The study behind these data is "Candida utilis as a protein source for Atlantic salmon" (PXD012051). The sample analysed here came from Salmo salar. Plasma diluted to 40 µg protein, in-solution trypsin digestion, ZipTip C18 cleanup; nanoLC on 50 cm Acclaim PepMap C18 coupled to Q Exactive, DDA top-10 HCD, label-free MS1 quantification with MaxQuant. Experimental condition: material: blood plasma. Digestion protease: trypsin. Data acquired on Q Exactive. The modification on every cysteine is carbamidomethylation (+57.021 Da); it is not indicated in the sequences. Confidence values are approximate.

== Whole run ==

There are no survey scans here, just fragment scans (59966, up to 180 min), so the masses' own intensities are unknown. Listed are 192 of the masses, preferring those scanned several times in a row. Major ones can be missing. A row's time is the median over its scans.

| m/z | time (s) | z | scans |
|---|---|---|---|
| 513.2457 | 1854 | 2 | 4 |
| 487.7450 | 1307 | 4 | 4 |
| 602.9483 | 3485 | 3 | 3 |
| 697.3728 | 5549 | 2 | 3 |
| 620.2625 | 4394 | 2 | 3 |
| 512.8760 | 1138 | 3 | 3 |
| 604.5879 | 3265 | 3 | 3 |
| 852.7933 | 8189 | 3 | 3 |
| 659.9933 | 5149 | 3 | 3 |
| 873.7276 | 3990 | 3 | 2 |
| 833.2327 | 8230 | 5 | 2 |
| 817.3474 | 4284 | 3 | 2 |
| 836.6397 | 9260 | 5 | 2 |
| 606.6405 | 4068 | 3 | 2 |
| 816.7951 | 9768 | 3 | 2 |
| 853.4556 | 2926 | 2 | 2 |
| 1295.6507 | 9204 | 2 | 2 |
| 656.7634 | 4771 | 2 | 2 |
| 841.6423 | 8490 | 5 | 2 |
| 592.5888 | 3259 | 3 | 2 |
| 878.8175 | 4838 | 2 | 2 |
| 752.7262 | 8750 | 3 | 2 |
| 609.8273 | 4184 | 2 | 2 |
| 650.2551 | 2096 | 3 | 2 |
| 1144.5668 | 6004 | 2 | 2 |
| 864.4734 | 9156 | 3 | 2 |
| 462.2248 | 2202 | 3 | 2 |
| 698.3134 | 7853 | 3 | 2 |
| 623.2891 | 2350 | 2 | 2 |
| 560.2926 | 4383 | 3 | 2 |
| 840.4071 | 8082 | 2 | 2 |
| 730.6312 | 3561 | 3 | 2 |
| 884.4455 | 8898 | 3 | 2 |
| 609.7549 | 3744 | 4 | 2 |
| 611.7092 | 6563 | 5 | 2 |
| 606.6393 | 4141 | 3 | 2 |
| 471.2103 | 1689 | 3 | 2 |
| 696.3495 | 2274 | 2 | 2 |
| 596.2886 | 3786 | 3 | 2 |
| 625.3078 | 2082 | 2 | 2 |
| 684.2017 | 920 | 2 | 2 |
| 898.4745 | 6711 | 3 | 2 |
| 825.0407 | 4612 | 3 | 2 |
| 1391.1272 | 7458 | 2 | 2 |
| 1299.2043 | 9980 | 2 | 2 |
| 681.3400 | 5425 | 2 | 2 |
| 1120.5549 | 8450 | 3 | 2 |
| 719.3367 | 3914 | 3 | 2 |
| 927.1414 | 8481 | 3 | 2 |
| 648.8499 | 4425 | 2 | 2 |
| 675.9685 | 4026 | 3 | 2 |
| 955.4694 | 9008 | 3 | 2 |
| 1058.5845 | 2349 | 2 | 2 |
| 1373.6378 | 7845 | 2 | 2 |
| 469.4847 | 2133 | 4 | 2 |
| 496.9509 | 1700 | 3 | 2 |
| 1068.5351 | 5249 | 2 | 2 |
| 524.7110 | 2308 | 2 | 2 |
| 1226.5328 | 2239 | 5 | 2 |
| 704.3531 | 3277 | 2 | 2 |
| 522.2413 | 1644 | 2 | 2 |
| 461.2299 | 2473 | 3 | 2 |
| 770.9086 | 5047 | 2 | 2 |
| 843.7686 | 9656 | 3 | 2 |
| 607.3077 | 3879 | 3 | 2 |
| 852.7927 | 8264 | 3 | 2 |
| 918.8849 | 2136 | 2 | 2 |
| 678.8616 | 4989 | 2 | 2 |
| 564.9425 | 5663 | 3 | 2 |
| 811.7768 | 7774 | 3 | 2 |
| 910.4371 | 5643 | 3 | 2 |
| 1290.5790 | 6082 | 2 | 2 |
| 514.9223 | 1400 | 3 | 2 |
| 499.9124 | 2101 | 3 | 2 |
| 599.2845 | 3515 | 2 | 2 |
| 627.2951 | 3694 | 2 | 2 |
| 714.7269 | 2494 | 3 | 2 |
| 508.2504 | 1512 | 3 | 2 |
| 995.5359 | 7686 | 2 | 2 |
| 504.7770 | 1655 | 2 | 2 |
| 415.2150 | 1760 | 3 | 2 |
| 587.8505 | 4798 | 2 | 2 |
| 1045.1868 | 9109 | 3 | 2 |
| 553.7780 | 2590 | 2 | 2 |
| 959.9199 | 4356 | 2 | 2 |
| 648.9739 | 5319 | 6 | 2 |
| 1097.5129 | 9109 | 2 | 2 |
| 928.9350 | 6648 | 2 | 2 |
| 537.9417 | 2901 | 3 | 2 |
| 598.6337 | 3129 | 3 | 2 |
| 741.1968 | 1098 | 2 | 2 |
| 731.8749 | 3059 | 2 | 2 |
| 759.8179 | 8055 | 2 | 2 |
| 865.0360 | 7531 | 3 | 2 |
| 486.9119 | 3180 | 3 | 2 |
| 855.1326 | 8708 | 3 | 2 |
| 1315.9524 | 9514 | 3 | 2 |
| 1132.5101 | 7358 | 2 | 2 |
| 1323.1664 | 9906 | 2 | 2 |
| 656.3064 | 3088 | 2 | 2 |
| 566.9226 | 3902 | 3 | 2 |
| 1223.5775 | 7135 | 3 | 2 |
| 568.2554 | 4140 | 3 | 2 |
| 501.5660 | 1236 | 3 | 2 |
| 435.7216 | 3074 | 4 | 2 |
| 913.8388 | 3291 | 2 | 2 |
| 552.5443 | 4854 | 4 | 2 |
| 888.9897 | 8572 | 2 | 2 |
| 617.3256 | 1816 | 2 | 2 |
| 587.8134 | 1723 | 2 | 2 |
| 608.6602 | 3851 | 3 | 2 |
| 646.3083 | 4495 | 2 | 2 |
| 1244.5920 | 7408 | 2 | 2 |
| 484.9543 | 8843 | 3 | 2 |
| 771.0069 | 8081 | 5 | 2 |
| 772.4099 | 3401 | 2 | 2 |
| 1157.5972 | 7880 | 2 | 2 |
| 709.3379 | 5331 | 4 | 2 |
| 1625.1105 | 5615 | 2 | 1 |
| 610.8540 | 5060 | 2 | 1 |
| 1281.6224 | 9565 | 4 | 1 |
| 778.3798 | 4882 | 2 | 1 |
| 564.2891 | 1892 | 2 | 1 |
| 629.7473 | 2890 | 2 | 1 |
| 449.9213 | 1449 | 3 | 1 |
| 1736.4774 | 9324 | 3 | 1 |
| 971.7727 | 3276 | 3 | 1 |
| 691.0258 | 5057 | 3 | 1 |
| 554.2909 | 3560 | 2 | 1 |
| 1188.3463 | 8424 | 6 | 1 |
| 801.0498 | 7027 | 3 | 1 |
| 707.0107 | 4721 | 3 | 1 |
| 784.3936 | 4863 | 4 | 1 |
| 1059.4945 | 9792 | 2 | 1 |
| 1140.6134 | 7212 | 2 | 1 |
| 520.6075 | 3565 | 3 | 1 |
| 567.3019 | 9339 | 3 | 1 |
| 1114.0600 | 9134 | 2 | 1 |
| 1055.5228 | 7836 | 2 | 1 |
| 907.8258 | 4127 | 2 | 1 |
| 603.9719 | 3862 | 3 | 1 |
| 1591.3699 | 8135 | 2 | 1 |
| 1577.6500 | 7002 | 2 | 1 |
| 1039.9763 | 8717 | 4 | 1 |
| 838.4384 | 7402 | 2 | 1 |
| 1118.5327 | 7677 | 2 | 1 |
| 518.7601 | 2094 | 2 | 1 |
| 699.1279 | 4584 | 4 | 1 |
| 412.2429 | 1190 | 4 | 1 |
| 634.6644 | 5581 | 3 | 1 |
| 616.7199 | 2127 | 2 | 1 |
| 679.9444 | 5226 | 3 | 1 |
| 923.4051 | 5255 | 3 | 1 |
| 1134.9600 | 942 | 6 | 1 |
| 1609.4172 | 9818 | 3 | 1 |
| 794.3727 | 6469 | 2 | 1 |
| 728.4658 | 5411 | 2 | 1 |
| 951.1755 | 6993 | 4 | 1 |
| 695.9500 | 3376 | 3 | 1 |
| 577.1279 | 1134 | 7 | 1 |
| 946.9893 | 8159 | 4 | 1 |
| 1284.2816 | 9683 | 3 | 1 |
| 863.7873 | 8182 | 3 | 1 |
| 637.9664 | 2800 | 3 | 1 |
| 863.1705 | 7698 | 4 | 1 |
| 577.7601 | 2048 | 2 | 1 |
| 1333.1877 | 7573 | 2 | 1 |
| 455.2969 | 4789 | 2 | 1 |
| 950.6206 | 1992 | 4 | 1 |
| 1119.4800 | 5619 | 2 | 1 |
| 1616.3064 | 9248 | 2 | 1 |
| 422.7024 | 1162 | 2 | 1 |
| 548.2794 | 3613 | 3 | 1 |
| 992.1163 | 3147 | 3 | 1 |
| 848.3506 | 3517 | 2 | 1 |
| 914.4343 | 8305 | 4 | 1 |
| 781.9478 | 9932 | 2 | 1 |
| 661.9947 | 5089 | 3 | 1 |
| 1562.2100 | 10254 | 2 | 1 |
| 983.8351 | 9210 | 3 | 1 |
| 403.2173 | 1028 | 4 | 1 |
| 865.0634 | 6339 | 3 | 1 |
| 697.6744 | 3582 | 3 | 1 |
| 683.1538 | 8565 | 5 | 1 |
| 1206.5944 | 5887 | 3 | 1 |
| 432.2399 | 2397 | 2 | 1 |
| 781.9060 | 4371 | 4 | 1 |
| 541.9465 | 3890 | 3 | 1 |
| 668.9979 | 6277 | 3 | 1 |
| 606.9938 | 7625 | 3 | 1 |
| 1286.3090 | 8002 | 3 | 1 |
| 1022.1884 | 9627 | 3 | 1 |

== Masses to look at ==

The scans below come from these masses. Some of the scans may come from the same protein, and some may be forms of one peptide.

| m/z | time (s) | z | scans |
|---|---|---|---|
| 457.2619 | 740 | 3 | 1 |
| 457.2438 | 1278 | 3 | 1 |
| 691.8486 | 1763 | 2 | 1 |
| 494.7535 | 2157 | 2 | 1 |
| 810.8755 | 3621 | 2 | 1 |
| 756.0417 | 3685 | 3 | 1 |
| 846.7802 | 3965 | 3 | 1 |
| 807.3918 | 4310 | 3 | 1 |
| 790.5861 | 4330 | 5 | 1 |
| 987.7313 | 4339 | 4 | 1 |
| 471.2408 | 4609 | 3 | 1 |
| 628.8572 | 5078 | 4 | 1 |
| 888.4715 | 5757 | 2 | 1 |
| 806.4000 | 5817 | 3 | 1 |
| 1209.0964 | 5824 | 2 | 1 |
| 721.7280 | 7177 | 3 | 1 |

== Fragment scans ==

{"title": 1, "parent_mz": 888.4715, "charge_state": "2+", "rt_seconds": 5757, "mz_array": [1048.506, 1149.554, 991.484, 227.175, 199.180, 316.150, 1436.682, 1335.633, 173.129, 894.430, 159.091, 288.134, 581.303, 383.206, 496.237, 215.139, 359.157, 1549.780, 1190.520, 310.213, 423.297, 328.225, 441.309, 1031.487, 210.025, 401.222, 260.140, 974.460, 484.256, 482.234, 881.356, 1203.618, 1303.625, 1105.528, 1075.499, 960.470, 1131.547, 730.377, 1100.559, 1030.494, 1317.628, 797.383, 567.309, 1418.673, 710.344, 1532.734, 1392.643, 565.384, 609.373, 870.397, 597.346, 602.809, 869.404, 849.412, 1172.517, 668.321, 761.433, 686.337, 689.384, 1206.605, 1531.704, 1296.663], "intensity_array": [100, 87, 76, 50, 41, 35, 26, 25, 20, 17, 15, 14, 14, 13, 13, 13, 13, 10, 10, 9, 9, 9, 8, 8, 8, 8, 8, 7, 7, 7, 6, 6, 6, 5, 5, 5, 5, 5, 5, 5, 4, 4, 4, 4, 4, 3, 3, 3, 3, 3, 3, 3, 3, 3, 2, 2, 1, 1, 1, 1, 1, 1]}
Sequences that fit:
  IIITWTGPPSEVSGYR - confident
Assigned peaks: y4 at 482.234, y5 at 581.303, y6 at 710.344, y7 at 797.383, y8 at 894.430, y9 at 991.484, y10 at 1048.506, y11 at 1149.554, y12 at 1335.633, y12++ at 668.321, y13 at 1436.682, y14 at 1549.780, b2 at 227.175, b4 at 441.309, y9-NH3 at 974.460, y10-H2O at 1030.494, y10-NH3 at 1031.487, y11-H2O at 1131.547, y12-H2O at 1317.628, y13-H2O at 1418.673, y14-NH3 at 1532.734, b4-H2O at 423.297, b5-H2O at 609.373, a2 at 199.180, IT internal at 215.139, TW-CO internal at 260.140, TW internal at 288.134, IIT-H2O internal at 310.213, SEV internal at 316.150, IIT internal at 328.225, imm(W) at 159.091

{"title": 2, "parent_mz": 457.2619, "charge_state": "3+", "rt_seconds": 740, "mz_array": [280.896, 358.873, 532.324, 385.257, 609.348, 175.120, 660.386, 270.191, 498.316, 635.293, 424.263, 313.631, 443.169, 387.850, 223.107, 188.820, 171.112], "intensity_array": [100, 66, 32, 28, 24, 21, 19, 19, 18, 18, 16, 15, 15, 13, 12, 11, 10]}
Sequences that fit:
  RIPGGQTQFPLR - confident
Assigned peaks: y1 at 175.120, y3 at 385.257, y4 at 532.324, y5 at 660.386, b2 at 270.191, b4 at 424.263, b6 at 609.348

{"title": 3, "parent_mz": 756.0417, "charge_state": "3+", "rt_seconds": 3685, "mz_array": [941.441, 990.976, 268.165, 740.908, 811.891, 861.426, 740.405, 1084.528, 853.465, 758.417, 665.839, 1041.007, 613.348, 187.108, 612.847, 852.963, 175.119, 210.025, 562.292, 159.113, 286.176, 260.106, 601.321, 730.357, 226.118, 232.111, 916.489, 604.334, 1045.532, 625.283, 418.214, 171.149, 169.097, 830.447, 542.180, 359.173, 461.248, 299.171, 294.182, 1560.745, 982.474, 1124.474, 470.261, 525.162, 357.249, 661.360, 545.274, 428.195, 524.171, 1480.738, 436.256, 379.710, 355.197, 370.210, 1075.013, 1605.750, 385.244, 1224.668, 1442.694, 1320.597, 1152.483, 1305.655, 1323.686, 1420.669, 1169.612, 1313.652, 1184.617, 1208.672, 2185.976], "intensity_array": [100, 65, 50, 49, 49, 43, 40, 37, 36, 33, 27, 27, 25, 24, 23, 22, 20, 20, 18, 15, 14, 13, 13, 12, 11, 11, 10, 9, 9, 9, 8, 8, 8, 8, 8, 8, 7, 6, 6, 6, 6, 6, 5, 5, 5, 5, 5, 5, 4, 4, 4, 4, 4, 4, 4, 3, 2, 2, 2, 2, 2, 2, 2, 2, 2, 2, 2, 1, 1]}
Sequences that fit:
  VSVVCVYEERESAPVTGTQR - confident
Assigned peaks: y1 at 175.119, y4 at 461.248, y5 at 562.292, y6 at 661.360, y7 at 758.417, y7++ at 379.710, y9 at 916.489, y10 at 1045.532, y11++ at 601.321, y12++ at 665.839, y13++ at 730.357, y14++ at 811.891, y15++ at 861.426, y16++ at 941.441, y17++ at 990.976, b2 at 187.108, b3 at 286.176, b4 at 385.244, b5 at 545.274, b14 at 1605.750, b18++ at 982.474, y7-H2O at 740.405, y12-NH3 at 1313.652, y13-NH3 at 1442.694, y19-H2O++ at 1075.013, b2-H2O at 169.097, b3-H2O at 268.165, a2 at 159.113, a4 at 357.249, VC-CO internal at 232.111, VC internal at 260.106, SAPV internal at 355.197, VVC internal at 359.173

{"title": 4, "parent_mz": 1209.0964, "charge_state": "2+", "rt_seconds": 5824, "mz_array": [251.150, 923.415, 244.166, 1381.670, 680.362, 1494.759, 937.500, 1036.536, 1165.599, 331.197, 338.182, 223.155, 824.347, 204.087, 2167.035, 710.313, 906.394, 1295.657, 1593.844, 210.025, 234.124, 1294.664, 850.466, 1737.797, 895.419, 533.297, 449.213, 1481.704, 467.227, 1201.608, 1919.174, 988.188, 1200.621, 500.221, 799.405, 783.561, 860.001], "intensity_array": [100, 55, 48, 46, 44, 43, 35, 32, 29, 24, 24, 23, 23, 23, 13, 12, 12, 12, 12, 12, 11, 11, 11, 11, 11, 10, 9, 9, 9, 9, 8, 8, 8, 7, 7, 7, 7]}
Sequences that fit:
  LHSEQDNVLSEEVSGIFTTSPK - confident
Assigned peaks: y2 at 244.166, y3 at 331.197, y5 at 533.297, y6 at 680.362, y8 at 850.466, y9 at 937.500, y11 at 1165.599, y12 at 1294.664, y13 at 1381.670, y14 at 1494.759, y15 at 1593.844, y20 at 2167.035, b2 at 251.150, b3 at 338.182, b4 at 467.227, b6 at 710.313, b7 at 824.347, b8 at 923.415, b16 at 1737.797, b4-H2O at 449.213, b8-NH3 at 906.394, a2 at 223.155, y12 M+1 at 1295.657

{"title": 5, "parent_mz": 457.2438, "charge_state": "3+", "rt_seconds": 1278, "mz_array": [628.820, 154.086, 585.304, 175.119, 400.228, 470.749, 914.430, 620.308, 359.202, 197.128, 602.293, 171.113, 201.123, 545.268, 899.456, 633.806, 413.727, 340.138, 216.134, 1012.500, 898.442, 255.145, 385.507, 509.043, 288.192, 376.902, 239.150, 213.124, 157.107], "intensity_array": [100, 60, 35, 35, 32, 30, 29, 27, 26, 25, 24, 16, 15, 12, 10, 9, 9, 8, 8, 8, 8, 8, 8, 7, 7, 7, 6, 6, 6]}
Sequences that fit:
  LSVRPSQGGESPR - confident
Assigned peaks: y1 at 175.119, y3 at 359.202, y5 at 545.268, y6 at 602.293, y9 at 914.430, y11++ at 585.304, y12++ at 628.820, b2 at 201.123, y1-H2O at 157.107, y2-NH3 at 255.145, y12-NH3++ at 620.308

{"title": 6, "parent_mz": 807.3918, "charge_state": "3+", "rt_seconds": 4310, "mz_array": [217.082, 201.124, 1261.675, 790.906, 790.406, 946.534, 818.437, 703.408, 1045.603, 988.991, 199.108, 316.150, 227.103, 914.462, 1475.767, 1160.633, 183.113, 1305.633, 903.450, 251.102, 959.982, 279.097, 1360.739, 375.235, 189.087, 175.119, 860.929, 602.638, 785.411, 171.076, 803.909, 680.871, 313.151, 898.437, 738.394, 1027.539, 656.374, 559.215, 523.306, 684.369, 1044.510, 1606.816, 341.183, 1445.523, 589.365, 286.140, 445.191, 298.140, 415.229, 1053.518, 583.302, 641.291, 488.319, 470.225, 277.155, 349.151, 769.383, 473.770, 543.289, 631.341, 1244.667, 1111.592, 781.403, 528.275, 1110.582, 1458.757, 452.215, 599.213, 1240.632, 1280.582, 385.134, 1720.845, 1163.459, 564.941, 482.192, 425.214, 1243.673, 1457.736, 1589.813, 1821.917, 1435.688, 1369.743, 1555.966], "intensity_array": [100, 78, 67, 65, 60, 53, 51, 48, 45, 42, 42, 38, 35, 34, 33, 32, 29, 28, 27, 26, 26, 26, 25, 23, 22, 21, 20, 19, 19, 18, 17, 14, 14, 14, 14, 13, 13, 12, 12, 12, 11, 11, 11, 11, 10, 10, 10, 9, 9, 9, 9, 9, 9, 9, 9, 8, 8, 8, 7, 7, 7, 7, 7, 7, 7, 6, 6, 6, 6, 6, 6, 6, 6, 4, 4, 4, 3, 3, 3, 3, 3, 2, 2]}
Sequences that fit:
  TDVEGPTNMDVTDVKDNTITVR - confident
Assigned peaks: y1 at 175.119, y3 at 375.235, y4 at 488.319, y5 at 589.365, y6 at 703.408, y7 at 818.437, y8 at 946.534, y8++ at 473.770, y9 at 1045.603, y9++ at 523.306, y10 at 1160.633, y11 at 1261.675, y11++ at 631.341, y12 at 1360.739, y12++ at 680.871, y13 at 1475.767, y13++ at 738.394, y14 at 1606.816, y14++ at 803.909, y15 at 1720.845, y15++ at 860.929, y16 at 1821.917, y17++ at 959.982, b2 at 217.082, b3 at 316.150, b4 at 445.191, y11-H2O at 1243.673, y13-NH3 at 1458.757, y19-NH3++ at 1044.510, b3-H2O at 298.140, a2 at 189.087, VT-H2O internal at 183.113, PT internal at 199.108, VT internal at 201.124, VEG internal at 286.140, PTN internal at 313.151, PTNMD internal at 559.215

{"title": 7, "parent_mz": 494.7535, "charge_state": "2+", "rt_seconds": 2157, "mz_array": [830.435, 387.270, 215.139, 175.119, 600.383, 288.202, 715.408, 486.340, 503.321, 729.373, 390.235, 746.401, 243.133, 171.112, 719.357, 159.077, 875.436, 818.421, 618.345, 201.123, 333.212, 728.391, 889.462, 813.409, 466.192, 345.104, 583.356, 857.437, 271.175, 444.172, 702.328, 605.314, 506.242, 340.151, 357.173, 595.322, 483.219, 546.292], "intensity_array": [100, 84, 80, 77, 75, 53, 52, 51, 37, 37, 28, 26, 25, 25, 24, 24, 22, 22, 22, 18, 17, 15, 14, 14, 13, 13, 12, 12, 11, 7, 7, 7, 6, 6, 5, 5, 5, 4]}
Sequences that fit:
  GTDDNVVLR - probable
Assigned peaks: y1 at 175.119, y2 at 288.202, y3 at 387.270, y4 at 486.340, y5 at 600.383, y6 at 715.408, y7 at 830.435, b2 at 159.077, y2-NH3 at 271.175, y5-NH3 at 583.356, y7-NH3 at 813.409, DDN internal at 345.104, DDNV internal at 444.172
Probably mixed in: LEQDLGSVK, charge 2, m/z 494.77; its peaks: b2 at 243.133, y3 at 333.212, y4 at 390.235, y5 at 503.321, y6 at 618.345, y7 at 746.401

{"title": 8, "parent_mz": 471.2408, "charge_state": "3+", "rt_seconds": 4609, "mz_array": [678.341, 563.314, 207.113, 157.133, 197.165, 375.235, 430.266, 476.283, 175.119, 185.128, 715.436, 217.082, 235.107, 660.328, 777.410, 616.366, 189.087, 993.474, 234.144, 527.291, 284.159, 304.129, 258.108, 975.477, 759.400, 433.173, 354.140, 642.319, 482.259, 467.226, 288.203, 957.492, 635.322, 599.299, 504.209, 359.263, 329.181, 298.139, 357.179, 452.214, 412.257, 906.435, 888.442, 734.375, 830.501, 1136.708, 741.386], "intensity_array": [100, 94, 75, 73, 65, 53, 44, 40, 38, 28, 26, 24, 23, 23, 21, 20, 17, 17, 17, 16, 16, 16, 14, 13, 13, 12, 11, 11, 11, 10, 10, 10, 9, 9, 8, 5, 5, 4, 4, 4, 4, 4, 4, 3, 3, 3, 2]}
Sequences that fit:
  ALSFSEVDSTSLR - confident
Assigned peaks: y1 at 175.119, y2 at 288.203, y3 at 375.235, y4 at 476.283, y5 at 563.314, y6 at 678.341, y7 at 777.410, y9 at 993.474, b2 at 185.128, b7 at 734.375, y6-H2O at 660.328, y7-H2O at 759.400, y8-H2O at 888.442, y9-H2O at 975.477, a2 at 157.133, ST internal at 189.087, SF-CO internal at 207.113, SE internal at 217.082, SF internal at 235.107

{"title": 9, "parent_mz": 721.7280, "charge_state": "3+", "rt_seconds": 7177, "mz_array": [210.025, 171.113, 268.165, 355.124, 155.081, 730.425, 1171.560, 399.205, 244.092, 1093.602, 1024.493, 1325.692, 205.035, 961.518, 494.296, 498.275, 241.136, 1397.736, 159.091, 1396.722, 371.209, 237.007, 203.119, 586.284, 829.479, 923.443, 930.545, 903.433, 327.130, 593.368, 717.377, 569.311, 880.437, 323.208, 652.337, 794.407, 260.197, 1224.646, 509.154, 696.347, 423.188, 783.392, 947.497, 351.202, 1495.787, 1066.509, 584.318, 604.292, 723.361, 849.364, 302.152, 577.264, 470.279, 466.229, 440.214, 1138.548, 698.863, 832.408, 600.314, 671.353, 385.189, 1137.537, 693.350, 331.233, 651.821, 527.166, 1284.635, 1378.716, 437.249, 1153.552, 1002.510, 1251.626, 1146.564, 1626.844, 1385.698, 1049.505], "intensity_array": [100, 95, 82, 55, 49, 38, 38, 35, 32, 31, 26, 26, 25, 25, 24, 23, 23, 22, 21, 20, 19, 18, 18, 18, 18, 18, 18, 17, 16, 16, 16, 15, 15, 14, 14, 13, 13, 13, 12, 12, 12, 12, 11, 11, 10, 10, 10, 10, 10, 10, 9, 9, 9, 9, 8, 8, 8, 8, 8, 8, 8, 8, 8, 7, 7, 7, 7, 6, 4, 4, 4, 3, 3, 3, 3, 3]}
Sequences that fit:
  AVVPGLMVATMYTVHVYALK - confident
Assigned peaks: y2 at 260.197, y3 at 331.233, y4 at 494.296, y5 at 593.368, y6 at 730.425, y7 at 829.479, y8 at 930.545, y9 at 1093.602, y10 at 1224.646, y11 at 1325.692, y12 at 1396.722, y12++ at 698.863, y13 at 1495.787, y14 at 1626.844, y17++ at 947.497, b2 at 171.113, y12-H2O at 1378.716, PGL internal at 268.165, GLM internal at 302.152, PGLM internal at 399.205, TVHV internal at 437.249, PGLMV internal at 498.275, PGLMVA internal at 569.311, y12 M+1 at 1397.736

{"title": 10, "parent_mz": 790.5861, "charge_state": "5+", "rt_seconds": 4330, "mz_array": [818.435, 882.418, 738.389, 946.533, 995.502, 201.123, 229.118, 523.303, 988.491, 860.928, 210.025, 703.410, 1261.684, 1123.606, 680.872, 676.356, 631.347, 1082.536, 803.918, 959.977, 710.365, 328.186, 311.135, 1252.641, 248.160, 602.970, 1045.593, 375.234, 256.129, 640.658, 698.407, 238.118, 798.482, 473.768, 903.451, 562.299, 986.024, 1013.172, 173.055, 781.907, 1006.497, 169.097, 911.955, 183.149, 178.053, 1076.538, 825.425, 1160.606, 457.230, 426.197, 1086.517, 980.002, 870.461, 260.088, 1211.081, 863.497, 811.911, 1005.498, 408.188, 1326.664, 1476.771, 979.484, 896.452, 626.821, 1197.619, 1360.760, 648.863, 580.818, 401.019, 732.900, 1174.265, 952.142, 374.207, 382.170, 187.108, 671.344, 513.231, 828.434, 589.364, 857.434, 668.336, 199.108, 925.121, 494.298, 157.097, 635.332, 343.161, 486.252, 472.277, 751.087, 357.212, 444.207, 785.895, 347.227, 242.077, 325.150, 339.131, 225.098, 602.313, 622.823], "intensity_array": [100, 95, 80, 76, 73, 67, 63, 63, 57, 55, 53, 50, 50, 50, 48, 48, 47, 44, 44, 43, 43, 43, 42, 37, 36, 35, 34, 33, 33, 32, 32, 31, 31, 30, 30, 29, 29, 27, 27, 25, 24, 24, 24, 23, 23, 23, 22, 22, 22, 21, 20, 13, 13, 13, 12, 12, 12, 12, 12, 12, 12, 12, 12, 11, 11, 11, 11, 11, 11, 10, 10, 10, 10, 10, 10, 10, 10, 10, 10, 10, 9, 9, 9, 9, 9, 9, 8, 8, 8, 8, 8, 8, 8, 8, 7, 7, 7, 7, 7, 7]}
Sequences that fit:
  GDSPASSTPIYVSHKTDVEGPTNMDVTDVKDNTITVR picked at isotope +2 - probable
Assigned peaks: y3 at 375.234, y5 at 589.364, y6 at 703.410, y7 at 818.435, y8 at 946.533, y8++ at 473.768, y9 at 1045.593, y9++ at 523.303, y10 at 1160.606, y10++ at 580.818, y11 at 1261.684, y11++ at 631.347, y12 at 1360.760, y12++ at 680.872, y13++ at 738.389, y14++ at 803.918, y15++ at 860.928, y17++ at 959.977, y18++ at 988.491, b2 at 173.055, b3 at 260.088, y11-NH3++ at 622.823, y18-H2O++ at 979.484, b3-H2O at 242.077, b4-H2O at 339.131, SPA-H2O internal at 238.118, SPA internal at 256.129, SPAS internal at 343.161, PIY internal at 374.207, DNTI internal at 444.207

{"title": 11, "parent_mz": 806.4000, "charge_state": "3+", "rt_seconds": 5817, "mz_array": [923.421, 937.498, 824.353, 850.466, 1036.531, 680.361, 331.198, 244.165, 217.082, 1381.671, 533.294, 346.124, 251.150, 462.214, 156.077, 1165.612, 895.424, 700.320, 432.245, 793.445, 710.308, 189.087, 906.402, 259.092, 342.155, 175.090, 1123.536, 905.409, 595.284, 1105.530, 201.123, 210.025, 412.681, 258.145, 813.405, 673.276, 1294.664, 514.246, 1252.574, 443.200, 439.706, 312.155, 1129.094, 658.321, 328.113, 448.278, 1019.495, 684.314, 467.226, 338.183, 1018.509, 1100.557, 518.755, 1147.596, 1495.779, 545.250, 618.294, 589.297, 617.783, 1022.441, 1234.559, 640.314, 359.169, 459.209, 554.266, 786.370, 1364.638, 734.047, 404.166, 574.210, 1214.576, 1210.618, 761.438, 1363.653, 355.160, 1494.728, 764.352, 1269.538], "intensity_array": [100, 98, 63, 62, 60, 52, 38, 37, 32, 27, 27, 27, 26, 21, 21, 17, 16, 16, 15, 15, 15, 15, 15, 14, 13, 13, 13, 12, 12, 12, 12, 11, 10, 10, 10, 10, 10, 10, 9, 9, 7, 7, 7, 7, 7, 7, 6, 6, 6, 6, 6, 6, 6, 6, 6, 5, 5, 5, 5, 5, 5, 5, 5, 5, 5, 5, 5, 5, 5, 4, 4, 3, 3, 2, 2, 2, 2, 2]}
The same neutral mass as scan 4, in a different charge state and at about the same time. Shared peaks include scan 4's y2, y3, y5, y6, y8, y9, y11 and y12.
Sequences that fit:
  LHSEQDNVLSEEVSGIFTTSPK - confident
Assigned peaks: y2 at 244.165, y3 at 331.198, y4 at 432.245, y5 at 533.294, y6 at 680.361, y7 at 793.445, y8 at 850.466, y9 at 937.498, y11 at 1165.612, y12 at 1294.664, b2 at 251.150, b3 at 338.183, b4 at 467.226, b5 at 595.284, b6 at 710.308, b7 at 824.353, b7++ at 412.681, b8 at 923.421, b8++ at 462.214, b9++ at 518.755, b10 at 1123.536, b11 at 1252.574, y5-H2O++ at 258.145, y11-H2O at 1147.596, b7-NH3++ at 404.166, b8-H2O at 905.409, b8-NH3 at 906.402, b10-H2O at 1105.530, b11-H2O at 1234.559, b11-H2O++ at 617.783, a8 at 895.424, TS internal at 189.087, LS internal at 201.123, SE internal at 217.082, EE internal at 259.092, SEE-H2O internal at 328.113, SEE internal at 346.124, LSEE internal at 459.209

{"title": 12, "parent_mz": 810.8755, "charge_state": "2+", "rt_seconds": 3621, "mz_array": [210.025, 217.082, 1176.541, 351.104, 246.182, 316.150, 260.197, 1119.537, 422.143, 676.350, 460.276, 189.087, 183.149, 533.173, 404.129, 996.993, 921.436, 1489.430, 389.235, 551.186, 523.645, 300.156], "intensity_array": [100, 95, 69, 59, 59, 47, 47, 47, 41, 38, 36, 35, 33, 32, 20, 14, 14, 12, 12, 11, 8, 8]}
Compared with scan 6, this peptide measures about 799.42 Da lighter. Shared peaks include that scan's b2 and b3. Moved by the same mass: that scan's y9 to 246.182 (y2 here), y13 to 676.350 (y6 here), y15 to 921.436 (y8 here).
Sequences that fit:
  TDVEGPTNMDVTDVK - confident
Assigned peaks: y2 at 246.182, y6 at 676.350, y8 at 921.436, y10 at 1119.537, b2 at 217.082, b3 at 316.150, a2 at 189.087

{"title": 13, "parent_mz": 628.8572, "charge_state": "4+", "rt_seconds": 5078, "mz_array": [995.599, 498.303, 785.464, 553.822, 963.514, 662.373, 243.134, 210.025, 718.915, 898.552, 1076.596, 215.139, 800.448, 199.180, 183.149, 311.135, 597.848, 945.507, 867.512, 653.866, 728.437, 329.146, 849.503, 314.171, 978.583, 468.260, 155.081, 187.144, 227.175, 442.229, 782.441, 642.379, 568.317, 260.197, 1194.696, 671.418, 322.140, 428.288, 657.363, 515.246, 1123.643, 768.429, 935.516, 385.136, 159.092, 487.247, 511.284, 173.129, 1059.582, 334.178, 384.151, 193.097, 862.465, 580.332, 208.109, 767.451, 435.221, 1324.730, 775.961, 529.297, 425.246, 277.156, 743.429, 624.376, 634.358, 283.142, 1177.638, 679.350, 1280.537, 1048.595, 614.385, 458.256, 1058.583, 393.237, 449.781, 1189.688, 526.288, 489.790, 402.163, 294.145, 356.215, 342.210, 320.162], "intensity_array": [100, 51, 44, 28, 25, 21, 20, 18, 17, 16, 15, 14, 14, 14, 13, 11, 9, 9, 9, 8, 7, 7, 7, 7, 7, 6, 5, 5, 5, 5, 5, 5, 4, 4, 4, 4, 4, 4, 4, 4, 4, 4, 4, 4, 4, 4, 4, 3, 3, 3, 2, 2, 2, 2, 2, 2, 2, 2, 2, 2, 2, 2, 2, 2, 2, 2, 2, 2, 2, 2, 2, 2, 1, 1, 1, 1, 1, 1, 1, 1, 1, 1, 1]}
Sequences that fit:
  AKVETITGYLIEAQPLGGSRPAIK - confident
Assigned peaks: y2 at 260.197, y4 at 428.288, y6 at 671.418, y7 at 728.437, y8 at 785.464, y8++ at 393.237, y9 at 898.552, y9++ at 449.781, y10 at 995.599, y10++ at 498.303, y11 at 1123.643, y12 at 1194.696, y12++ at 597.848, y13++ at 662.373, y14++ at 718.915, b5 at 529.297, b6 at 642.379, b7 at 743.429, b8 at 800.448, b9 at 963.514, b10 at 1076.596, b11 at 1189.688, y7-NH3++ at 356.215, y8-H2O at 767.451, y8-NH3 at 768.429, y10-NH3 at 978.583, y10-NH3++ at 489.790, y11-NH3++ at 553.822, y13-NH3++ at 653.866, b5-H2O at 511.284, b6-H2O at 624.376, b8-H2O at 782.441, b9-H2O at 945.507, b10-H2O at 1058.583, b10-NH3 at 1059.582, a6 at 614.385, a9 at 935.516, TI-CO internal at 187.144, LI-CO internal at 199.180, TI internal at 215.139, LI internal at 227.175, IE internal at 243.134, YL internal at 277.156, EAQ-H2O internal at 311.135, IEA internal at 314.171, TGY internal at 322.140, EAQ internal at 329.146, GYL internal at 334.178, ITGY internal at 435.221, IEAQ internal at 442.229, PLGGSR internal at 568.317

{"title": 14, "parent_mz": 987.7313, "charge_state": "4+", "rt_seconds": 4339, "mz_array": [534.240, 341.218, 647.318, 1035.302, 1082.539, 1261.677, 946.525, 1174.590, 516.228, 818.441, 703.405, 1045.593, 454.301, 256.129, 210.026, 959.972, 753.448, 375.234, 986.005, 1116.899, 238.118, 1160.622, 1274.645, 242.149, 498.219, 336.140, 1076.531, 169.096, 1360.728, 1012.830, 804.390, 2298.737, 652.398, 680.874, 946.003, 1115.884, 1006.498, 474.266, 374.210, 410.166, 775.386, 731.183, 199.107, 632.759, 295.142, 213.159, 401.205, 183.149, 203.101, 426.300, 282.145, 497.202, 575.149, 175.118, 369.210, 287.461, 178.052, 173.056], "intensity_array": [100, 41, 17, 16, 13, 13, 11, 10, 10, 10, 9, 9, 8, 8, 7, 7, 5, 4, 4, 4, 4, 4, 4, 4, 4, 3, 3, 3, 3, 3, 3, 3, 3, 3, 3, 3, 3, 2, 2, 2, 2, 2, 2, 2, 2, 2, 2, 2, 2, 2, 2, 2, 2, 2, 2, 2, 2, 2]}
Sequences that fit:
  GDSPASSTPIYVSHKTDVEGPTNMDVTDVKDNTITVR picked at isotope +1 - probable
Assigned peaks: y1 at 175.118, y3 at 375.234, y6 at 703.405, y7 at 818.441, y8 at 946.525, y9 at 1045.593, y10 at 1160.622, y11 at 1261.677, y12 at 1360.728, y12++ at 680.874, y17++ at 959.972, y23++ at 1274.645, y30+++ at 1115.884, b2 at 173.056, y7-NH3++ at 401.205, b5-H2O at 410.166, b6-H2O at 497.202, SPA-H2O internal at 238.118, SPA internal at 256.129

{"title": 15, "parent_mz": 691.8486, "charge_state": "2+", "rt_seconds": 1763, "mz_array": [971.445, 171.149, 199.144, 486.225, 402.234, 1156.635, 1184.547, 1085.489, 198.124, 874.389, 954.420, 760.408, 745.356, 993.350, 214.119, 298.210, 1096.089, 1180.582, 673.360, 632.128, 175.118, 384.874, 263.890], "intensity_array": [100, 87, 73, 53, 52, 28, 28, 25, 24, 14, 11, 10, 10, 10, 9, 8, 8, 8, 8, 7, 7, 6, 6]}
Sequences that fit:
  VVVNPENNN[Deamidated]GPTK - probable
  VVVNPEN[Deamidated]NNGPTK - unlikely
Localization is not certain.
Assigned peaks (first sequence): y4 at 402.234, y7 at 745.356, y8 at 874.389, y9 at 971.445, y9++ at 486.225, y10 at 1085.489, y11 at 1184.547, b2 at 199.144, b3 at 298.210, y9-NH3 at 954.420, a2 at 171.149, VN internal at 214.119

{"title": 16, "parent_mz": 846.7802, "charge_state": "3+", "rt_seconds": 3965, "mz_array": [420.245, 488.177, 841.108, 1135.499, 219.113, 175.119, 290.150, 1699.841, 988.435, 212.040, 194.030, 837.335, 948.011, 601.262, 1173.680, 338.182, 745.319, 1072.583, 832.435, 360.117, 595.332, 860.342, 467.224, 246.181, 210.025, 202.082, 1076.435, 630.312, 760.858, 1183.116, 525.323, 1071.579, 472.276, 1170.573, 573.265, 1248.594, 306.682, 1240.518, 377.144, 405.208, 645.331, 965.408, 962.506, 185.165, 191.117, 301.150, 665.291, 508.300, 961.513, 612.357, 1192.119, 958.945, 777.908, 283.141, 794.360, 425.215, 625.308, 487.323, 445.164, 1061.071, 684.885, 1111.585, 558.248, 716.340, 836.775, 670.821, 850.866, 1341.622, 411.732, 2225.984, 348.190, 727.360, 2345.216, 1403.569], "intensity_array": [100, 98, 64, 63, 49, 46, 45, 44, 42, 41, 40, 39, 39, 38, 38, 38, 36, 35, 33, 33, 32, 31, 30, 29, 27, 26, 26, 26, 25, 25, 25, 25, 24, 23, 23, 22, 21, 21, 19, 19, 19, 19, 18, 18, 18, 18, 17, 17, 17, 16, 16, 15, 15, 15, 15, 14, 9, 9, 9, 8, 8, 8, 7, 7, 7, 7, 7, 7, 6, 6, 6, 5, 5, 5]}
Sequences that fit:
  NSVTSRPLEGEVTTLDNISPPRR - probable
Assigned peaks: y1 at 175.119, y4 at 525.323, y5 at 612.357, y5++ at 306.682, y7++ at 420.245, y12++ at 684.885, y14++ at 777.908, b2 at 202.082, b3 at 301.150, b6 at 645.331, b11 at 1170.573, b16 at 1699.841, y4-NH3 at 508.300, y5-NH3 at 595.332, y7-NH3++ at 411.732, b3-H2O at 283.141, b14-H2O++ at 727.360, precursor-NH3+++ at 841.108

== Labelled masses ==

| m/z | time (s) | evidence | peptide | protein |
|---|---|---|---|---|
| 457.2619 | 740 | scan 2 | RIPGGQTQFPLR | Fibronectin (A0ABM3D8R4) |
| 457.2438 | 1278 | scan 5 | LSVRPSQGGESPR | Fibronectin (A0ABM3D8R4) |
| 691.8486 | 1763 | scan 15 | VVVNPENNN[Deamidated]GPTK (site uncertain) | Fibronectin (A0ABM3D8R4) |
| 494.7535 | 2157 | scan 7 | GTDDNVVLR | Fibronectin (A0ABM3D8R4) |
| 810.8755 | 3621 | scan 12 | TDVEGPTNMDVTDVK | Fibronectin (A0ABM3D8R4) |
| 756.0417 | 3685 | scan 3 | VSVVCVYEERESAPVTGTQR | Fibronectin (A0ABM3D8R4) |
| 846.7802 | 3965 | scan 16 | NSVTSRPLEGEVTTLDNISPPRR | Fibronectin (A0ABM3D8R4) |
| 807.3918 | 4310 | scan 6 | TDVEGPTNMDVTDVKDNTITVR | Fibronectin (A0ABM3D8R4) |
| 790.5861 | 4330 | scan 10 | GDSPASSTPIYVSHKTDVEGPTNMDVTDVKDNTITVR picked at isotope +2 | Fibronectin (A0ABM3D8R4) |
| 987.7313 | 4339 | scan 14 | GDSPASSTPIYVSHKTDVEGPTNMDVTDVKDNTITVR picked at isotope +1 | Fibronectin (A0ABM3D8R4) |
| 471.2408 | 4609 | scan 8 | ALSFSEVDSTSLR | Fibronectin (A0ABM3D8R4) |
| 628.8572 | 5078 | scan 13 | AKVETITGYLIEAQPLGGSRPAIK | Fibronectin (A0ABM3D8R4) |
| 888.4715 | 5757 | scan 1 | IIITWTGPPSEVSGYR | Fibronectin (A0ABM3D8R4) |
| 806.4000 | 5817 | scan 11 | LHSEQDNVLSEEVSGIFTTSPK | Fibronectin (A0ABM3D8R4) |
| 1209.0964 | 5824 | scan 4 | LHSEQDNVLSEEVSGIFTTSPK | Fibronectin (A0ABM3D8R4) |
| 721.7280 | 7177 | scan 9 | AVVPGLMVATMYTVHVYALK | Fibronectin (A0ABM3D8R4) |

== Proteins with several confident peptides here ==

- Scans 1, 2, 3, 4, 5, 6, 7, 8, 9, 10, 11, 12, 13, 14, 15 and 16: 14 peptides of Fibronectin (LOC100380696, A0ABM3D8R4). These scans cover residues 930-945, 1051-1062, 1074-1095, 1125-1137, 1441-1460, 1629-1665, 1742-1754, 1787-1795, 1859-1871, 1882-1924 and 1941-1964 of its 2492 residues.